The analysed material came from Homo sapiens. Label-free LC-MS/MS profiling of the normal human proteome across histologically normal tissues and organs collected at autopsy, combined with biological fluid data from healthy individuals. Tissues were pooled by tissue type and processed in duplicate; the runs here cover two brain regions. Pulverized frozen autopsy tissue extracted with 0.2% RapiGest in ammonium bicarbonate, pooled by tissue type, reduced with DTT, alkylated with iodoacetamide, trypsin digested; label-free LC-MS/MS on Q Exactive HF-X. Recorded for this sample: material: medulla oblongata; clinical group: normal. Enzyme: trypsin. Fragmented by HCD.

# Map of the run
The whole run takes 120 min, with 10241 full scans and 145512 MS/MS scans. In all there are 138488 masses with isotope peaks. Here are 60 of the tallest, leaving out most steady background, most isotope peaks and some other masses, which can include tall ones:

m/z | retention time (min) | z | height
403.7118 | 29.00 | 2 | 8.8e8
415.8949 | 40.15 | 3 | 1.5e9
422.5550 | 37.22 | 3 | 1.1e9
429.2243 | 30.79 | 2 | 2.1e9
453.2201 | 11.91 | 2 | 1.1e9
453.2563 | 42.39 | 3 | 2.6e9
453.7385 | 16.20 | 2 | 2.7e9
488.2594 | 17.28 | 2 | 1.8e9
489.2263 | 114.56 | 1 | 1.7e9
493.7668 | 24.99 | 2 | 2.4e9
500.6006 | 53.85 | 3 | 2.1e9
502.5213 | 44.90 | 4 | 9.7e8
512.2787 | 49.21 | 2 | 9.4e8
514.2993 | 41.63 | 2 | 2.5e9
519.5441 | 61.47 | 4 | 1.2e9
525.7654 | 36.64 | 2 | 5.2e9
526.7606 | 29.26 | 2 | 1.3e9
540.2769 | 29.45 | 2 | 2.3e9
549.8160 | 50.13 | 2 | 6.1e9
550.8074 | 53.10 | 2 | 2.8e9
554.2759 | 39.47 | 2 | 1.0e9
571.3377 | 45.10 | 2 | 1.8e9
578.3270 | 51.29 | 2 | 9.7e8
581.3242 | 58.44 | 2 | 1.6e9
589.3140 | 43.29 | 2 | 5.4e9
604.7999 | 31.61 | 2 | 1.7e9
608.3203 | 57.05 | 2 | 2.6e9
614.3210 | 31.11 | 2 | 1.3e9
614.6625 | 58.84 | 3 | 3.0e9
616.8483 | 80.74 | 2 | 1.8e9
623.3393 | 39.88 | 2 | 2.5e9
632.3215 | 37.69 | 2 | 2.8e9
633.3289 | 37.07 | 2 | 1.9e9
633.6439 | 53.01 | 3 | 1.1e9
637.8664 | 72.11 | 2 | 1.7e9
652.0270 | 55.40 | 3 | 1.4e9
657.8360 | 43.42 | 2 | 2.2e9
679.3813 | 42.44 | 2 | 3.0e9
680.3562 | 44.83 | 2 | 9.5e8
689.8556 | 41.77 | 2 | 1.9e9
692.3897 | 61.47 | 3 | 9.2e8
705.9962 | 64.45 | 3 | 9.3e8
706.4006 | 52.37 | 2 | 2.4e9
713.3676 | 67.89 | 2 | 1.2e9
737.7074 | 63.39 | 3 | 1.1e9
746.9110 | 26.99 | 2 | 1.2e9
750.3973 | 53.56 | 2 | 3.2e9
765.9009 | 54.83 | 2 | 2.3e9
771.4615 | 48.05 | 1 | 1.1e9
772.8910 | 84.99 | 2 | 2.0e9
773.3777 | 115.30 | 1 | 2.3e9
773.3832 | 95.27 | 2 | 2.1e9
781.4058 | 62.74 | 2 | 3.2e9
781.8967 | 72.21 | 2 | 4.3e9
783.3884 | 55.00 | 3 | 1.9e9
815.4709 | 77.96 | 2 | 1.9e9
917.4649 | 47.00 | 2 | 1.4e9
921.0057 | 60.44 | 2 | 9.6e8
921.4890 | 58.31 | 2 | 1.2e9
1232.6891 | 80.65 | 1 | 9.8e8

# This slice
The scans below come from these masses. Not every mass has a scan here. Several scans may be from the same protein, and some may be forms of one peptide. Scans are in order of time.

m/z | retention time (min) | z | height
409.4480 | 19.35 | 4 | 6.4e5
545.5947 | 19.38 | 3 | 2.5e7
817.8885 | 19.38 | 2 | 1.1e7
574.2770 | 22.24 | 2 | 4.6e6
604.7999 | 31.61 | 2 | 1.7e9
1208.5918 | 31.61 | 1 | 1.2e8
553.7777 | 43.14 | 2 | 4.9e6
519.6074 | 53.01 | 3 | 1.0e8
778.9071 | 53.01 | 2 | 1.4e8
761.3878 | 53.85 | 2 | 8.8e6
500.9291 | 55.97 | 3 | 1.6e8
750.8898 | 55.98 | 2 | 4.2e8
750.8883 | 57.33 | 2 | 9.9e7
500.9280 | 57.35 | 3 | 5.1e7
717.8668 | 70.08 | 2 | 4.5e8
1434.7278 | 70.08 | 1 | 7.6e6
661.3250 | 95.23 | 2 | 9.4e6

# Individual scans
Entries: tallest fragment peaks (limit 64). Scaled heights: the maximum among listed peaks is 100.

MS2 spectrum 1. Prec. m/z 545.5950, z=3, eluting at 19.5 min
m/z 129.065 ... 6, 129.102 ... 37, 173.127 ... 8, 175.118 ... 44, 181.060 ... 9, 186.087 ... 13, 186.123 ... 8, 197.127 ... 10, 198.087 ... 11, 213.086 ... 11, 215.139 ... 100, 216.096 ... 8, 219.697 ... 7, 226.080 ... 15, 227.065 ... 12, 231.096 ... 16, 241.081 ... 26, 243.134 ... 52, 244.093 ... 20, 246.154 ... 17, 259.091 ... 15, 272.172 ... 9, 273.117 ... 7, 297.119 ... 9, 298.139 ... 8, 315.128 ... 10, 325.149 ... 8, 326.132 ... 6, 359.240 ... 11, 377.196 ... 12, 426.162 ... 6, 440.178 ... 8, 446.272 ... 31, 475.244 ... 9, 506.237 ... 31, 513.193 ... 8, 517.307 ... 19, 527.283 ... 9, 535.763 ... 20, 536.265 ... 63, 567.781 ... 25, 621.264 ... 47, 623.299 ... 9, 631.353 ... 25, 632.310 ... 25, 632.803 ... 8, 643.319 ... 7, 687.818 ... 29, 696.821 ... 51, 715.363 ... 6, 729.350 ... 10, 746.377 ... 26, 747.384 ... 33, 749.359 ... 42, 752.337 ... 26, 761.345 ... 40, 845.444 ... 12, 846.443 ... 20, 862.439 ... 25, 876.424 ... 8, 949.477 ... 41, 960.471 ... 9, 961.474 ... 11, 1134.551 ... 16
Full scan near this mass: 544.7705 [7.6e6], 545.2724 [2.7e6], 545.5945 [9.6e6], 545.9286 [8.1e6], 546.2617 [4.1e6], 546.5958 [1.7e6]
Leading candidate: LEEEGQSLKDEMAR, 99%
Peak identities: {"175.118": "y1+", "186.087": "internal GQ", "198.087": "internal QS-H2O", "215.139": "a2+", "216.096": "internal QS", "231.096": "internal EE-CO", "241.081": "internal EE-H2O", "243.134": "b2+", "246.154": "y2+", "259.091": "internal EE", "273.117": "internal GQS", "297.119": "internal EGQ-H2O", "315.128": "internal EGQ", "377.196": "y3+", "475.244": "y8++", "506.237": "y4+", "567.781": "y10++", "621.264": "y5+", "623.299": "y11-H2O++", "632.310": "y11++", "687.818": "y12-H2O++", "696.821": "y12++", "749.359": "y6+", "752.337": "y13-H2O++", "761.345": "y13++", "862.439": "y7+", "949.477": "y8+", "1134.551": "y10+"}

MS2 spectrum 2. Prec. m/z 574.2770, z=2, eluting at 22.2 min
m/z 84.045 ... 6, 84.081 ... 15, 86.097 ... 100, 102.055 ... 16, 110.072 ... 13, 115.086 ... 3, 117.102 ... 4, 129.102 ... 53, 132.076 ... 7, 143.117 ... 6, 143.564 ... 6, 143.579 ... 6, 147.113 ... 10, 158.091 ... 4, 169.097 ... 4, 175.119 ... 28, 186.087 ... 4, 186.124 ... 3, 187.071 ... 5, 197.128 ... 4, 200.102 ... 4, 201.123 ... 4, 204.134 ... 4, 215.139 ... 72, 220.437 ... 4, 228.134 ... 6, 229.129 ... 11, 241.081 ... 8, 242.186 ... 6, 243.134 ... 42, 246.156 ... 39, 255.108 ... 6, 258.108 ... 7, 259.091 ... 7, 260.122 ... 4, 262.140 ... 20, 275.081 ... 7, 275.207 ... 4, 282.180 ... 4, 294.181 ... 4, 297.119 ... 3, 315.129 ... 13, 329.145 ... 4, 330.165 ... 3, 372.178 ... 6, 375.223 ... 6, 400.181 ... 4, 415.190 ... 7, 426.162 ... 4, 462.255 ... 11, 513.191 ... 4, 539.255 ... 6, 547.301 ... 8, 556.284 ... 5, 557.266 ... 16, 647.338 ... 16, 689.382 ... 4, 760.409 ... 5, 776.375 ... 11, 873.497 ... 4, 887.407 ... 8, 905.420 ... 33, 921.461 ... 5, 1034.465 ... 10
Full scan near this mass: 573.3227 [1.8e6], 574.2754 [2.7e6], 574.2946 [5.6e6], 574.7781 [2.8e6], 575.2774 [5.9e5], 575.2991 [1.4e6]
Compared with scan 1, this peptide measures about 487.22 Da lighter. The peaks in common include that scan's b2+. Shifted by that mass: scan 1's y6+ to 262.140 (y2+ here), y7+ to 375.223 (y3+ here), y8+ to 462.255 (y4+ here), y10+ to 647.338 (y6+ here).
Leading candidate: LEEEGQSLKD, 99%
Peak identities: {"84.045": "immonium E-H2O", "84.081": "immonium K-NH3", "86.097": "immonium L/I", "102.055": "immonium E", "158.091": "internal GQ-CO", "186.087": "internal GQ", "187.071": "internal EG", "201.123": "internal SL", "215.139": "a2+", "241.081": "internal EE-H2O", "242.186": "internal LK", "243.134": "b2+", "259.091": "internal EE", "262.140": "y2+", "297.119": "internal EGQ-H2O", "315.129": "internal EGQ", "372.178": "b3+", "375.223": "y3+", "462.255": "y4+", "647.338": "y6+", "776.375": "y7+", "887.407": "y8-H2O+", "905.420": "y8+", "1034.465": "y9+"}

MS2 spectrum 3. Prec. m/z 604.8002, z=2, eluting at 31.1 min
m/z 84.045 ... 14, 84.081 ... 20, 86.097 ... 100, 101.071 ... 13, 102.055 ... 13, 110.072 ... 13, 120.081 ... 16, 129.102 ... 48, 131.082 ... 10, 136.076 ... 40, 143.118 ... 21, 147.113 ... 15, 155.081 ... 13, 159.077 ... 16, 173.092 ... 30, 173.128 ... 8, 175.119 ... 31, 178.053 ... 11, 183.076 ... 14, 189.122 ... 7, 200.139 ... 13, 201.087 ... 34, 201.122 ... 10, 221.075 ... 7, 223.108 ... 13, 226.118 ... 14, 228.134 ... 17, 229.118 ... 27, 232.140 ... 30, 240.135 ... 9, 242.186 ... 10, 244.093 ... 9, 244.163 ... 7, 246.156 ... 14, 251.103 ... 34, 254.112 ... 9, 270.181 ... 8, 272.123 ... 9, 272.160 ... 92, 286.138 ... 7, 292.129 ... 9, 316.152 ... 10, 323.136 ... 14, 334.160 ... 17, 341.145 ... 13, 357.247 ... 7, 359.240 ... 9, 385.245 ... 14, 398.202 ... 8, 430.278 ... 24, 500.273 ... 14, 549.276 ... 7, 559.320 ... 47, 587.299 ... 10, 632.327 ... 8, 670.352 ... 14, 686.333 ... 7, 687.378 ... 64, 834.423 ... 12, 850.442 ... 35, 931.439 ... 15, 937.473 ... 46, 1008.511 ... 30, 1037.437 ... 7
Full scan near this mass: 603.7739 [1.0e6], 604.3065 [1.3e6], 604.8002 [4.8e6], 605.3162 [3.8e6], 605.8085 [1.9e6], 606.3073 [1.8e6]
Leading candidate: EAASYQEALAR, 99%
Peak identities: {"84.045": "immonium E-H2O", "86.097": "immonium L/I", "101.071": "immonium Q", "102.055": "a1+", "131.082": "internal AS-CO", "136.076": "immonium Y", "159.077": "internal AS", "173.092": "a2+", "175.119": "y1+", "183.076": "b2-H2O+", "201.087": "b2+", "223.108": "internal SY-CO", "246.156": "y2+", "251.103": "internal SY", "254.112": "b3-H2O+", "272.123": "b3+", "292.129": "internal YQ", "341.145": "b4-H2O+", "359.240": "y3+", "430.278": "y4+", "559.320": "y5+", "670.352": "y6-NH3+", "687.378": "y6+", "850.442": "y7+", "937.473": "y8+", "1008.511": "y9+"}

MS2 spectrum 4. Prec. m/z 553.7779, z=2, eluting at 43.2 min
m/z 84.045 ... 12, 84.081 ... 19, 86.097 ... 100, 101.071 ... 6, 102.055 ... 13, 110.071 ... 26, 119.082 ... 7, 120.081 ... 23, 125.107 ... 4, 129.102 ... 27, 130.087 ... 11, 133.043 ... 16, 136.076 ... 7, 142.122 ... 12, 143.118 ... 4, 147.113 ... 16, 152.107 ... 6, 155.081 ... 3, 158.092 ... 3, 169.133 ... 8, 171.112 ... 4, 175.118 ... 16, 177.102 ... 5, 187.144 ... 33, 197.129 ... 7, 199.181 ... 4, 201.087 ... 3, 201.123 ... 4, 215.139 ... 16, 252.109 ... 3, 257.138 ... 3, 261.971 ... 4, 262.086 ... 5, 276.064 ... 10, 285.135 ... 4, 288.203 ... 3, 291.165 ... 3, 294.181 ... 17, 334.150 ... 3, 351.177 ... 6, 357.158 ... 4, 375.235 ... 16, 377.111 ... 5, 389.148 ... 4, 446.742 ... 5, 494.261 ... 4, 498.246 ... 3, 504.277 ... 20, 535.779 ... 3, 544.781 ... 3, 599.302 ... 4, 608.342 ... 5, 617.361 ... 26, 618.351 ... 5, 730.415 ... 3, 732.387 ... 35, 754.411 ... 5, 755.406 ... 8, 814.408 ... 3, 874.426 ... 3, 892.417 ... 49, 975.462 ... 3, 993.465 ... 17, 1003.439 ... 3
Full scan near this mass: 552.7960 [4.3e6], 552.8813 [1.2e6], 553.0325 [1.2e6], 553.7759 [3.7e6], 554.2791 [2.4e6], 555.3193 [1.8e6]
Leading candidate: LTC[+57.0215]DLESLR, 99%
Peak identities: {"84.045": "immonium E-H2O", "86.097": "immonium L/I", "102.055": "immonium E", "133.043": "immonium C(cam)", "158.092": "y1-NH3+", "175.118": "y1+", "187.144": "a2+", "197.129": "b2-H2O+", "201.123": "internal SL", "215.139": "b2+", "262.086": "internal TC[+57.0215]", "276.064": "internal C[+57.0215]D", "288.203": "y2+", "357.158": "b3-H2O+", "375.235": "y3+", "377.111": "internal TC[+57.0215]D", "389.148": "internal C[+57.0215]DL", "504.277": "y4+", "617.361": "y5+", "732.387": "y6+", "892.417": "y7+", "975.462": "y8-H2O+", "993.465": "y8+"}

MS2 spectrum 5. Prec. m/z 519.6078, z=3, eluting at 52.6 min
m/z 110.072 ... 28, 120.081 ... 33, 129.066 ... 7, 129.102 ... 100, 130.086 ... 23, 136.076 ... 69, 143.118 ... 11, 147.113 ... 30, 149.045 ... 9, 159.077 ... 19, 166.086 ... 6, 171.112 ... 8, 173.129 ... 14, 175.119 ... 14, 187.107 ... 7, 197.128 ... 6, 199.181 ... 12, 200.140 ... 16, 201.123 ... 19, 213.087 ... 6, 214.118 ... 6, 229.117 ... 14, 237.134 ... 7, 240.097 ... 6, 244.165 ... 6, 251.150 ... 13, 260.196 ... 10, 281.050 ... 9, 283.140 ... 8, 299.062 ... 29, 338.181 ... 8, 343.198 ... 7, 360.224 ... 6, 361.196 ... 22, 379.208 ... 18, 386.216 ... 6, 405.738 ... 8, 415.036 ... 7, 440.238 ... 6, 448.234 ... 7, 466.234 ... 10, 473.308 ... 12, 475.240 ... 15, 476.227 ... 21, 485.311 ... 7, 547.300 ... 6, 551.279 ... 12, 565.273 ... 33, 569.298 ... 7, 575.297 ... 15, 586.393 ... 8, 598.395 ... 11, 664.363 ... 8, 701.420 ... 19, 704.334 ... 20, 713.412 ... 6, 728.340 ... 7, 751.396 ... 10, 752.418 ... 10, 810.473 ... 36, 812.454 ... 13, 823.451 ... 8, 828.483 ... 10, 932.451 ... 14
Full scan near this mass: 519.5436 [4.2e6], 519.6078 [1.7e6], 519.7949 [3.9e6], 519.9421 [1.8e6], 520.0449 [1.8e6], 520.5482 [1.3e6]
Leading candidate: HLQE[+57.0215]YQDLLNVK, 90%
Peak identities: {"110.072": "immonium H", "129.102": "y1-H2O+", "130.086": "y1-NH3+", "136.076": "immonium Y", "147.113": "y1+", "251.150": "b2+", "283.140": "b4++", "343.198": "y3-NH3+", "360.224": "y3+", "361.196": "b3-H2O+", "379.208": "b3+", "473.308": "y4+", "565.273": "b4+", "586.393": "y5+", "701.420": "y6+", "728.340": "b5+", "812.454": "y7-NH3+"}

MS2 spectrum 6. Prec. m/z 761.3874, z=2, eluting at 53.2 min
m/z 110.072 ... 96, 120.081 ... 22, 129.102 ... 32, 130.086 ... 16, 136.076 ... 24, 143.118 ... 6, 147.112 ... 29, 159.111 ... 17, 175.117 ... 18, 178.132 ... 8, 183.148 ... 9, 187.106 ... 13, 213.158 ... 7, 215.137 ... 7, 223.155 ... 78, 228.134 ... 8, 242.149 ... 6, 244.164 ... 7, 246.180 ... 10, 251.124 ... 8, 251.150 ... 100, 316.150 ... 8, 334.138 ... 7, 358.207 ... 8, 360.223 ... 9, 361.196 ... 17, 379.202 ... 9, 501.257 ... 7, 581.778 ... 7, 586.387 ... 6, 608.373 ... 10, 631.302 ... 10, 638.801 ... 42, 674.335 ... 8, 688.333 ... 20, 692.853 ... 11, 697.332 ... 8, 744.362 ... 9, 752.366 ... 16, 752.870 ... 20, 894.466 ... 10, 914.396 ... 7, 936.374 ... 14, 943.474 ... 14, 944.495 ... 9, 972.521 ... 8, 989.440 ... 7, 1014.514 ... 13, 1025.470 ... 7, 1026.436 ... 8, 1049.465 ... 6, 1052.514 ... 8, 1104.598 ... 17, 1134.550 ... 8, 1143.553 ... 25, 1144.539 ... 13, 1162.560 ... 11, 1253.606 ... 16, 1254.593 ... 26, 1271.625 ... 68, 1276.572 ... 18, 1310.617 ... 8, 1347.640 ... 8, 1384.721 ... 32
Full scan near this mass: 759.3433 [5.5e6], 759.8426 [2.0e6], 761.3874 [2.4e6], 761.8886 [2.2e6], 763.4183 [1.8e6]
Relative to scan 5, this peptide measures about 35.04 Da lighter. Recurring here: scan 5's b2+, b3+, y1+, y3+ and y5+.
Leading candidate: HLQEYQDLLNVK plus a sodium ion in place of a proton (+21.982 Da), site not determined, 90%
Peak identities: {"110.072": "immonium H", "129.102": "y1-H2O+", "130.086": "y1-NH3+", "136.076": "immonium Y", "147.112": "y1+", "223.155": "a2+", "228.134": "internal LN", "242.149": "internal LQ", "246.180": "y2+", "251.150": "b2+", "360.223": "y3+", "361.196": "b3-H2O+", "379.202": "b3+", "581.778": "b9++", "586.387": "y5+", "638.801": "b10++", "688.333": "b11++", "692.853": "y11++", "752.870": "prec-NH3++", "936.374": "b7+", "1014.514": "y8+", "1049.465": "b8+", "1134.550": "a9+", "1143.553": "y9+", "1144.539": "b9-H2O+", "1162.560": "b9+", "1253.606": "y10-H2O+", "1254.593": "y10-NH3+", "1271.625": "y10+", "1276.572": "b10+", "1384.721": "y11+"}

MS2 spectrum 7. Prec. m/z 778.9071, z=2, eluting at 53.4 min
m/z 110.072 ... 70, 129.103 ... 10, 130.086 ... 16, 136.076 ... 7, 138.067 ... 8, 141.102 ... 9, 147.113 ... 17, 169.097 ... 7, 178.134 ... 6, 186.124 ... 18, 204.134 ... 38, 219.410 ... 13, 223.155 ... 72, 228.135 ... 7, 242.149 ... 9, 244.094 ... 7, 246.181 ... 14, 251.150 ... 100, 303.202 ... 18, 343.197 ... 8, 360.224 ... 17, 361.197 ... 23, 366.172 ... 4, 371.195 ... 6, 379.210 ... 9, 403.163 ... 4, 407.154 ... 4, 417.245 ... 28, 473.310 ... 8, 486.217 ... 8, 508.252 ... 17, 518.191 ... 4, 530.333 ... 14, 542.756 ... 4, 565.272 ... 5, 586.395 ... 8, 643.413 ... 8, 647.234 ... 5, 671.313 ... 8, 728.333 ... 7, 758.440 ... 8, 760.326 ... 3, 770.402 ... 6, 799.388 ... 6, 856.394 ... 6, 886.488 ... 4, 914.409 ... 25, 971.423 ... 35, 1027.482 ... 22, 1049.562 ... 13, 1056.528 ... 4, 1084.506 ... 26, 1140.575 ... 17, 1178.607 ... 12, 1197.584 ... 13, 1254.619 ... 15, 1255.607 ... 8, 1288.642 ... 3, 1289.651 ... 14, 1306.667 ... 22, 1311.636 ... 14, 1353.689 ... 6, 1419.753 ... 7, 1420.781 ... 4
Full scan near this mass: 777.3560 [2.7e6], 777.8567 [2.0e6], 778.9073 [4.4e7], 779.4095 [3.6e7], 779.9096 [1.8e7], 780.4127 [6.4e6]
The same neutral mass as scan 5, at another charge. A modification may sit on another residue here, which would move the fragments between the two sites. Recurring here: scan 5's b2+, b3+, y1+, y3+, y4+ and y5+.
Leading candidate: HLQEYQD[+57.0215]LLNVK, 75%; something else, 25%
Peak identities: {"110.072": "immonium H", "129.103": "y1-H2O+", "130.086": "y1-NH3+", "136.076": "immonium Y", "147.113": "y1+", "223.155": "a2+", "228.135": "internal LN", "242.149": "internal LQ", "246.181": "y2+", "251.150": "b2+", "343.197": "y3-NH3+", "360.224": "y3+", "361.197": "b3-H2O+", "371.195": "internal LQE", "379.210": "b3+", "473.310": "y4+", "486.217": "b7++", "508.252": "b4+", "542.756": "b8++", "586.395": "y5+", "671.313": "b5+", "758.440": "y6+", "770.402": "prec-NH3++", "971.423": "b7+", "1049.562": "y8+", "1084.506": "b8+", "1178.607": "y9+", "1197.584": "b9+", "1288.642": "y10-H2O+", "1289.651": "y10-NH3+", "1306.667": "y10+", "1311.636": "b10+", "1419.753": "y11+"}

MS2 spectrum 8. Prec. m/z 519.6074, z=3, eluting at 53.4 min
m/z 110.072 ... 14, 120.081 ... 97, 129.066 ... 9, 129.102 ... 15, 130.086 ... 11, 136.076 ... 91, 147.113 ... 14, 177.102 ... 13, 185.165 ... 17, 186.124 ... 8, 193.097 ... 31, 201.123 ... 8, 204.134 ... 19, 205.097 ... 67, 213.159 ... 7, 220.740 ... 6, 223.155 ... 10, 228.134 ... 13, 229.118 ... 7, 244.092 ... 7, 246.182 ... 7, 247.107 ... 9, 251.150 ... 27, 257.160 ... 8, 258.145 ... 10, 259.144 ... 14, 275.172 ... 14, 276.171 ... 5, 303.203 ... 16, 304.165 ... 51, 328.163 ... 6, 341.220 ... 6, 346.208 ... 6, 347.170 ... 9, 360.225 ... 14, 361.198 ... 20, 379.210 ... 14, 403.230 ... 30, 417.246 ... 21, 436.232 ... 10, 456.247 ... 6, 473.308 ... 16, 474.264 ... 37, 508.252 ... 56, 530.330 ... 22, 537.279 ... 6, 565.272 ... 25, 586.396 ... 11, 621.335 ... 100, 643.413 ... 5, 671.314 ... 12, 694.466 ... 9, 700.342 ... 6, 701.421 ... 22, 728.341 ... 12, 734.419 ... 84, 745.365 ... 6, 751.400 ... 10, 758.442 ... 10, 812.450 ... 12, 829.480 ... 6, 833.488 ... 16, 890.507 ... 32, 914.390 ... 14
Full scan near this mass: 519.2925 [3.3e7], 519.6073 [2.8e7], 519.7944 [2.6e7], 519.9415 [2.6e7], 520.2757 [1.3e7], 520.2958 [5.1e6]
Same precursor as scan 5. The peaks in common include that scan's b3+, b4+, b5+, y1+, y3+, y4+, y5+ and y6+.
Leading candidate: HLQE[+57.0215]YQDLLNVK, 65%; something else, 35%
Peak identities: {"110.072": "immonium H", "129.102": "y1-H2O+", "130.086": "y1-NH3+", "136.076": "immonium Y", "147.113": "y1+", "223.155": "a2+", "246.182": "y2+", "251.150": "b2+", "341.220": "internal LLN", "360.225": "y3+", "361.198": "b3-H2O+", "379.210": "b3+", "456.247": "internal DLLN", "473.308": "y4+", "537.279": "a4+", "565.272": "b4+", "586.396": "y5+", "700.342": "a5+", "701.421": "y6+", "728.341": "b5+", "812.450": "y7-NH3+", "829.480": "y7+"}

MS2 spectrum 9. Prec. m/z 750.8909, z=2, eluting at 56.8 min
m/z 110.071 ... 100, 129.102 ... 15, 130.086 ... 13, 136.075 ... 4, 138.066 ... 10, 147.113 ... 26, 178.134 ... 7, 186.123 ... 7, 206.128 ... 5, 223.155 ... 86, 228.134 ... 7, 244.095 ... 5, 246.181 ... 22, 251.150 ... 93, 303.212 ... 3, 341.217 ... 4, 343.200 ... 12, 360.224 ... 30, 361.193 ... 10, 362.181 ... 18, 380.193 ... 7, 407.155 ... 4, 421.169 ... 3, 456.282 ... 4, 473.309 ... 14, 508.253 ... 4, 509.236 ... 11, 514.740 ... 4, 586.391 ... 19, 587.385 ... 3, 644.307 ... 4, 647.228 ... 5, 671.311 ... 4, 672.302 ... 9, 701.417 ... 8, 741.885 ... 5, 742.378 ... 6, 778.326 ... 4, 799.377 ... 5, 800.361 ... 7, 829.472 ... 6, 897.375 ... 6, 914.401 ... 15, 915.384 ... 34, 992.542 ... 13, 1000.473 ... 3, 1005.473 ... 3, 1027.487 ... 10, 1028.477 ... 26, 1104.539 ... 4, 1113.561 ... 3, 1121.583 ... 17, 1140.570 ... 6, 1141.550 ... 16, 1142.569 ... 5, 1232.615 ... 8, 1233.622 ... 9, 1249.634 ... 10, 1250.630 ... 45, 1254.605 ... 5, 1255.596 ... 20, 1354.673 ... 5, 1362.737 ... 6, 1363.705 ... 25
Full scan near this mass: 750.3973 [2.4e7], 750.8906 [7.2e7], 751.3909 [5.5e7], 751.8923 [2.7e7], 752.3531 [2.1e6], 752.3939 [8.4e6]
Compared with scan 5, this peptide measures about 56.03 Da lighter. Shared peaks include that scan's b2+, y1+, y3+, y4+, y5+ and y6+. Moved by the same mass: scan 5's b4+ to 509.236, b5+ to 672.302.
Leading candidate: HLQ[+0.9840]EYQDLLNVK, 99%
Peak identities: {"110.071": "immonium H", "129.102": "y1-H2O+", "130.086": "y1-NH3+", "136.075": "immonium Y", "147.113": "y1+", "223.155": "a2+", "228.134": "internal LN", "244.095": "internal QD", "246.181": "y2+", "251.150": "b2+", "341.217": "internal LLN", "343.200": "y3-NH3+", "360.224": "y3+", "362.181": "b3-H2O+", "380.193": "b3+", "407.155": "internal YQD", "421.169": "internal EYQ", "456.282": "y4-NH3+", "473.309": "y4+", "509.236": "b4+", "514.740": "b8++", "586.391": "y5+", "644.307": "a5+", "672.302": "b5+", "701.417": "y6+", "741.885": "prec-H2O++", "742.378": "prec-NH3++", "800.361": "b6+", "829.472": "y7+", "897.375": "b7-H2O+", "915.384": "b7+", "992.542": "y8+", "1000.473": "a8+", "1028.477": "b8+", "1113.561": "a9+", "1121.583": "y9+", "1141.550": "b9+", "1232.615": "y10-H2O+", "1233.622": "y10-H2O+ M+1", "1250.630": "y10+", "1255.596": "b10+", "1354.673": "b11+", "1363.705": "y11+"}

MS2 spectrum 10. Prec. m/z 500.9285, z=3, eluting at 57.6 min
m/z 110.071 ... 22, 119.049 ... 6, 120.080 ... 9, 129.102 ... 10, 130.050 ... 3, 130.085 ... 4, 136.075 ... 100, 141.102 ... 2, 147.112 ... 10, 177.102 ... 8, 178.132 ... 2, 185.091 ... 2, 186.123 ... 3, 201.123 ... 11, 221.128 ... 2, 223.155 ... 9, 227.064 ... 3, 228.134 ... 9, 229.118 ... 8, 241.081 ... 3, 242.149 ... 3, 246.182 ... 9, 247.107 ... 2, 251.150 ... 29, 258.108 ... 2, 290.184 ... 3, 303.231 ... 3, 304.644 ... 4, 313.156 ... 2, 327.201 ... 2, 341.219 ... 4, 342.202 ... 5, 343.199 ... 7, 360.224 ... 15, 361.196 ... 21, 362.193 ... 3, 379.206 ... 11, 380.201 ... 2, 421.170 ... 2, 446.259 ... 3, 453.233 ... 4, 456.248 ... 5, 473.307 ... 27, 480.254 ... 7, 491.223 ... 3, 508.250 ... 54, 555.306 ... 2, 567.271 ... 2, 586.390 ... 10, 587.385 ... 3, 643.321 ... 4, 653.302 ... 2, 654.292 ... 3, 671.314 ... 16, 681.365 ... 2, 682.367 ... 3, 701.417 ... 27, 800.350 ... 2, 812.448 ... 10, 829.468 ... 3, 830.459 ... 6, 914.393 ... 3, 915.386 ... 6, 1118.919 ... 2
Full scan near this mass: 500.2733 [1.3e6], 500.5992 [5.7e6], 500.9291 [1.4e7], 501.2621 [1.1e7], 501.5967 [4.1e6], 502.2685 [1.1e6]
The same neutral mass as scan 9, at another charge. A modification may sit on another residue here, which would move the fragments between the two sites. Recurring here: scan 9's b6+, b7+, y1+, y2+, y3+, y4+, y5+ and y6+.
Leading candidate: HLQEYQ[+0.9840]DLLNVK, 99%
Peak identities: {"110.071": "immonium H", "129.102": "y1-H2O+", "130.085": "y1-NH3+", "136.075": "immonium Y", "147.112": "y1+", "201.123": "internal DL-CO", "223.155": "a2+", "228.134": "internal LN", "229.118": "internal DL", "242.149": "internal LQ", "246.182": "y2+", "251.150": "b2+", "258.108": "internal QE", "327.201": "internal LNV", "341.219": "internal LLN", "342.202": "internal DLL", "343.199": "y3-NH3+", "360.224": "y3+", "361.196": "b3-H2O+", "379.206": "b3+", "421.170": "internal QEY", "473.307": "y4+", "480.254": "a4+", "491.223": "b4-NH3+", "508.250": "b4+", "586.390": "y5+", "643.321": "a5+", "653.302": "b5-H2O+", "654.292": "b5-NH3+", "671.314": "b5+", "701.417": "y6+", "800.350": "b6+", "812.448": "y7-H2O+", "830.459": "y7+", "915.386": "b7+"}

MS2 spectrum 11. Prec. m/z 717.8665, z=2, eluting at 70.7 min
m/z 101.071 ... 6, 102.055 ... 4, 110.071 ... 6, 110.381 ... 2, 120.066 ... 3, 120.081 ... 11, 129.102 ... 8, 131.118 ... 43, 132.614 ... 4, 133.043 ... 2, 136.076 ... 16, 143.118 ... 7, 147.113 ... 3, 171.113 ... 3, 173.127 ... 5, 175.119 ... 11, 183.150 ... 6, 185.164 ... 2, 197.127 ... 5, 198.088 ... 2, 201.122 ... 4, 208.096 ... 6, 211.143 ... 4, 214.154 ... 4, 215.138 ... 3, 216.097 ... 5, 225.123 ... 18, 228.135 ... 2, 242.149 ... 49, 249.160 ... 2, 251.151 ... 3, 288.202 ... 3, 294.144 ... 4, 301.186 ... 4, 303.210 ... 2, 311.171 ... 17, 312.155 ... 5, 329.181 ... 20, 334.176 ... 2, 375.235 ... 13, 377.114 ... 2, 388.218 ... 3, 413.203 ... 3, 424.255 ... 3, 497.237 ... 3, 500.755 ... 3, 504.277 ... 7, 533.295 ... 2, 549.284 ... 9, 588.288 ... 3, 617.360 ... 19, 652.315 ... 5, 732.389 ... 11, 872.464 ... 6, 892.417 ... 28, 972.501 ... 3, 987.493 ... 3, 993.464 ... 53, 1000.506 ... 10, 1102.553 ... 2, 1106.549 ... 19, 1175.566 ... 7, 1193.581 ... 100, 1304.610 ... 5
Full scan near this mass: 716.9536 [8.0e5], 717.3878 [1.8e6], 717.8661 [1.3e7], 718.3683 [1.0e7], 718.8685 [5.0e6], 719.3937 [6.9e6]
Against scan 4, the neutral mass is about 328.18 Da heavier. Shared peaks include that scan's y1+, y2+, y3+, y4+, y5+, y6+, y7+ and y8+.
Leading candidate: LQSLTC[+57.0215]DLESLR, 99%
Peak identities: {"101.071": "immonium Q", "102.055": "immonium E", "133.043": "immonium C(cam)", "173.127": "internal SL-CO", "175.119": "y1+", "197.127": "internal LT-H2O", "198.088": "internal QS-H2O", "201.122": "internal SL", "214.154": "a2+", "215.138": "internal LT", "216.097": "internal QS", "225.123": "b2-NH3+", "242.149": "b2+", "288.202": "y2+", "301.186": "a3+", "311.171": "b3-H2O+", "312.155": "b3-NH3+", "329.181": "b3+", "375.235": "y3+", "377.114": "internal TC[+57.0215]D", "424.255": "b4-H2O+", "497.237": "y8++", "504.277": "y4+", "588.288": "y10-H2O++", "617.360": "y5+", "652.315": "y11-H2O++", "732.389": "y6+", "892.417": "y7+", "993.464": "y8+", "1106.549": "y9+", "1175.566": "y10-H2O+", "1193.581": "y10+", "1304.610": "y11-NH3+"}

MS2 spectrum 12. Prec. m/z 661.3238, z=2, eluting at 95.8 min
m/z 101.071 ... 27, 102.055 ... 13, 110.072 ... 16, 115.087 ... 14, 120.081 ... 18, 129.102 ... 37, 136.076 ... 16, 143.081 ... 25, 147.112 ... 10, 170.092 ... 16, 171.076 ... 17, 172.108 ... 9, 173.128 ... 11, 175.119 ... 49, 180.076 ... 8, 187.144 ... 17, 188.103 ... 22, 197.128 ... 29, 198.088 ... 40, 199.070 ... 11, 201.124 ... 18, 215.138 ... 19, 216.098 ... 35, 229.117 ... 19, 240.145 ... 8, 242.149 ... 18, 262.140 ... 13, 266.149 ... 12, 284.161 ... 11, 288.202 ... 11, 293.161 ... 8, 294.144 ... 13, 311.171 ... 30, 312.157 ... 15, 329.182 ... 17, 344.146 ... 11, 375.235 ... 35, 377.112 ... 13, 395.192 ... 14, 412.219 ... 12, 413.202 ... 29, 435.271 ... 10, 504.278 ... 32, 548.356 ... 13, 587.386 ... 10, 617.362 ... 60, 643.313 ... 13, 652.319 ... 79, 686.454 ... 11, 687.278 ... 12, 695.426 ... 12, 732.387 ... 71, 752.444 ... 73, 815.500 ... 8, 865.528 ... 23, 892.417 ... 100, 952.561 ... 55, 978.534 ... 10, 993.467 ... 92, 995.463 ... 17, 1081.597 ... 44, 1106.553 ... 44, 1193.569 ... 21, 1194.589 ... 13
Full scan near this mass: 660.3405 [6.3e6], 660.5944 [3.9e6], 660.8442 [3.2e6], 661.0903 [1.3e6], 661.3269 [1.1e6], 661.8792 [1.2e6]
Against scan 11, this peptide measures about 113.09 Da lighter. Shared peaks include that scan's y2+, y3+, y4+, y5+, y6+, y7+, y8+ and y9+. Shifted by that mass: that scan's b3+ to 216.098 (b2+ here).
Leading candidate: QSLTC[+57.0215]DLESLR, 99%
Peak identities: {"101.071": "a1+", "102.055": "immonium E", "173.128": "internal SL-CO", "175.119": "y1+", "187.144": "internal LT-CO", "188.103": "a2+", "197.128": "internal LT-H2O", "198.088": "b2-H2O+", "199.070": "b2-NH3+", "201.124": "internal SL", "215.138": "internal LT", "216.098": "b2+", "229.117": "internal DL", "288.202": "y2+", "311.171": "b3-H2O+", "312.157": "b3-NH3+", "329.182": "b3+", "375.235": "y3+", "377.112": "internal TC[+57.0215]D", "412.219": "b4-H2O+", "413.202": "b4-NH3+", "504.278": "y4+", "617.362": "y5+", "652.319": "prec-H2O++", "687.278": "b6-H2O+", "732.387": "y6+", "892.417": "y7+", "993.467": "y8+", "1106.553": "y9+"}

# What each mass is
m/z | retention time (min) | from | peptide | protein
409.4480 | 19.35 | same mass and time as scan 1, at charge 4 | LEEEGQSLKDEMAR | GFAP
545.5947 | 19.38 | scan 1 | LEEEGQSLKDEMAR | GFAP
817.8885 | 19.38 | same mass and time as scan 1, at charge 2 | LEEEGQSLKDEMAR | GFAP
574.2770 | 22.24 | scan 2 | LEEEGQSLKD | GFAP
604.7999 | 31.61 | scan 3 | EAASYQEALAR | GFAP
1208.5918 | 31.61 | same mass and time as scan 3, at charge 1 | EAASYQEALAR | GFAP
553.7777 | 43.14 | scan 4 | LTC[+57.0215]DLESLR | GFAP
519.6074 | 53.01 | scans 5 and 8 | HLQE[+57.0215]YQDLLNVK | GFAP
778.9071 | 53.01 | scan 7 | HLQEYQD[+57.0215]LLNVK (uncertain) | GFAP, if the peptide is right
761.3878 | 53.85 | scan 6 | HLQEYQDLLNVK + a sodium ion in place of a proton (+21.982 Da) (site open) | GFAP
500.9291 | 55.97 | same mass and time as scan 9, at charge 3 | HLQ[+0.9840]EYQDLLNVK | GFAP
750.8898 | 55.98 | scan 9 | HLQ[+0.9840]EYQDLLNVK | GFAP
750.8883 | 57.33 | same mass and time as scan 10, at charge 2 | HLQEYQ[+0.9840]DLLNVK | GFAP
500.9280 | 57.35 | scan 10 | HLQEYQ[+0.9840]DLLNVK | GFAP
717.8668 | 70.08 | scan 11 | LQSLTC[+57.0215]DLESLR | GFAP
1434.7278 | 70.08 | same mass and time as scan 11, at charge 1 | LQSLTC[+57.0215]DLESLR | GFAP
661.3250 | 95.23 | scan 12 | QSLTC[+57.0215]DLESLR | GFAP

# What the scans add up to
- Scans 1, 2, 3, 4, 5, 6, 9, 10, 11 and 12: 7 peptides of Glial fibrillary acidic protein (GFAP, P14136). These scans cover residues 289-300 and 320-356 of its 432 residues. Scans 7 and 8 may belong here too.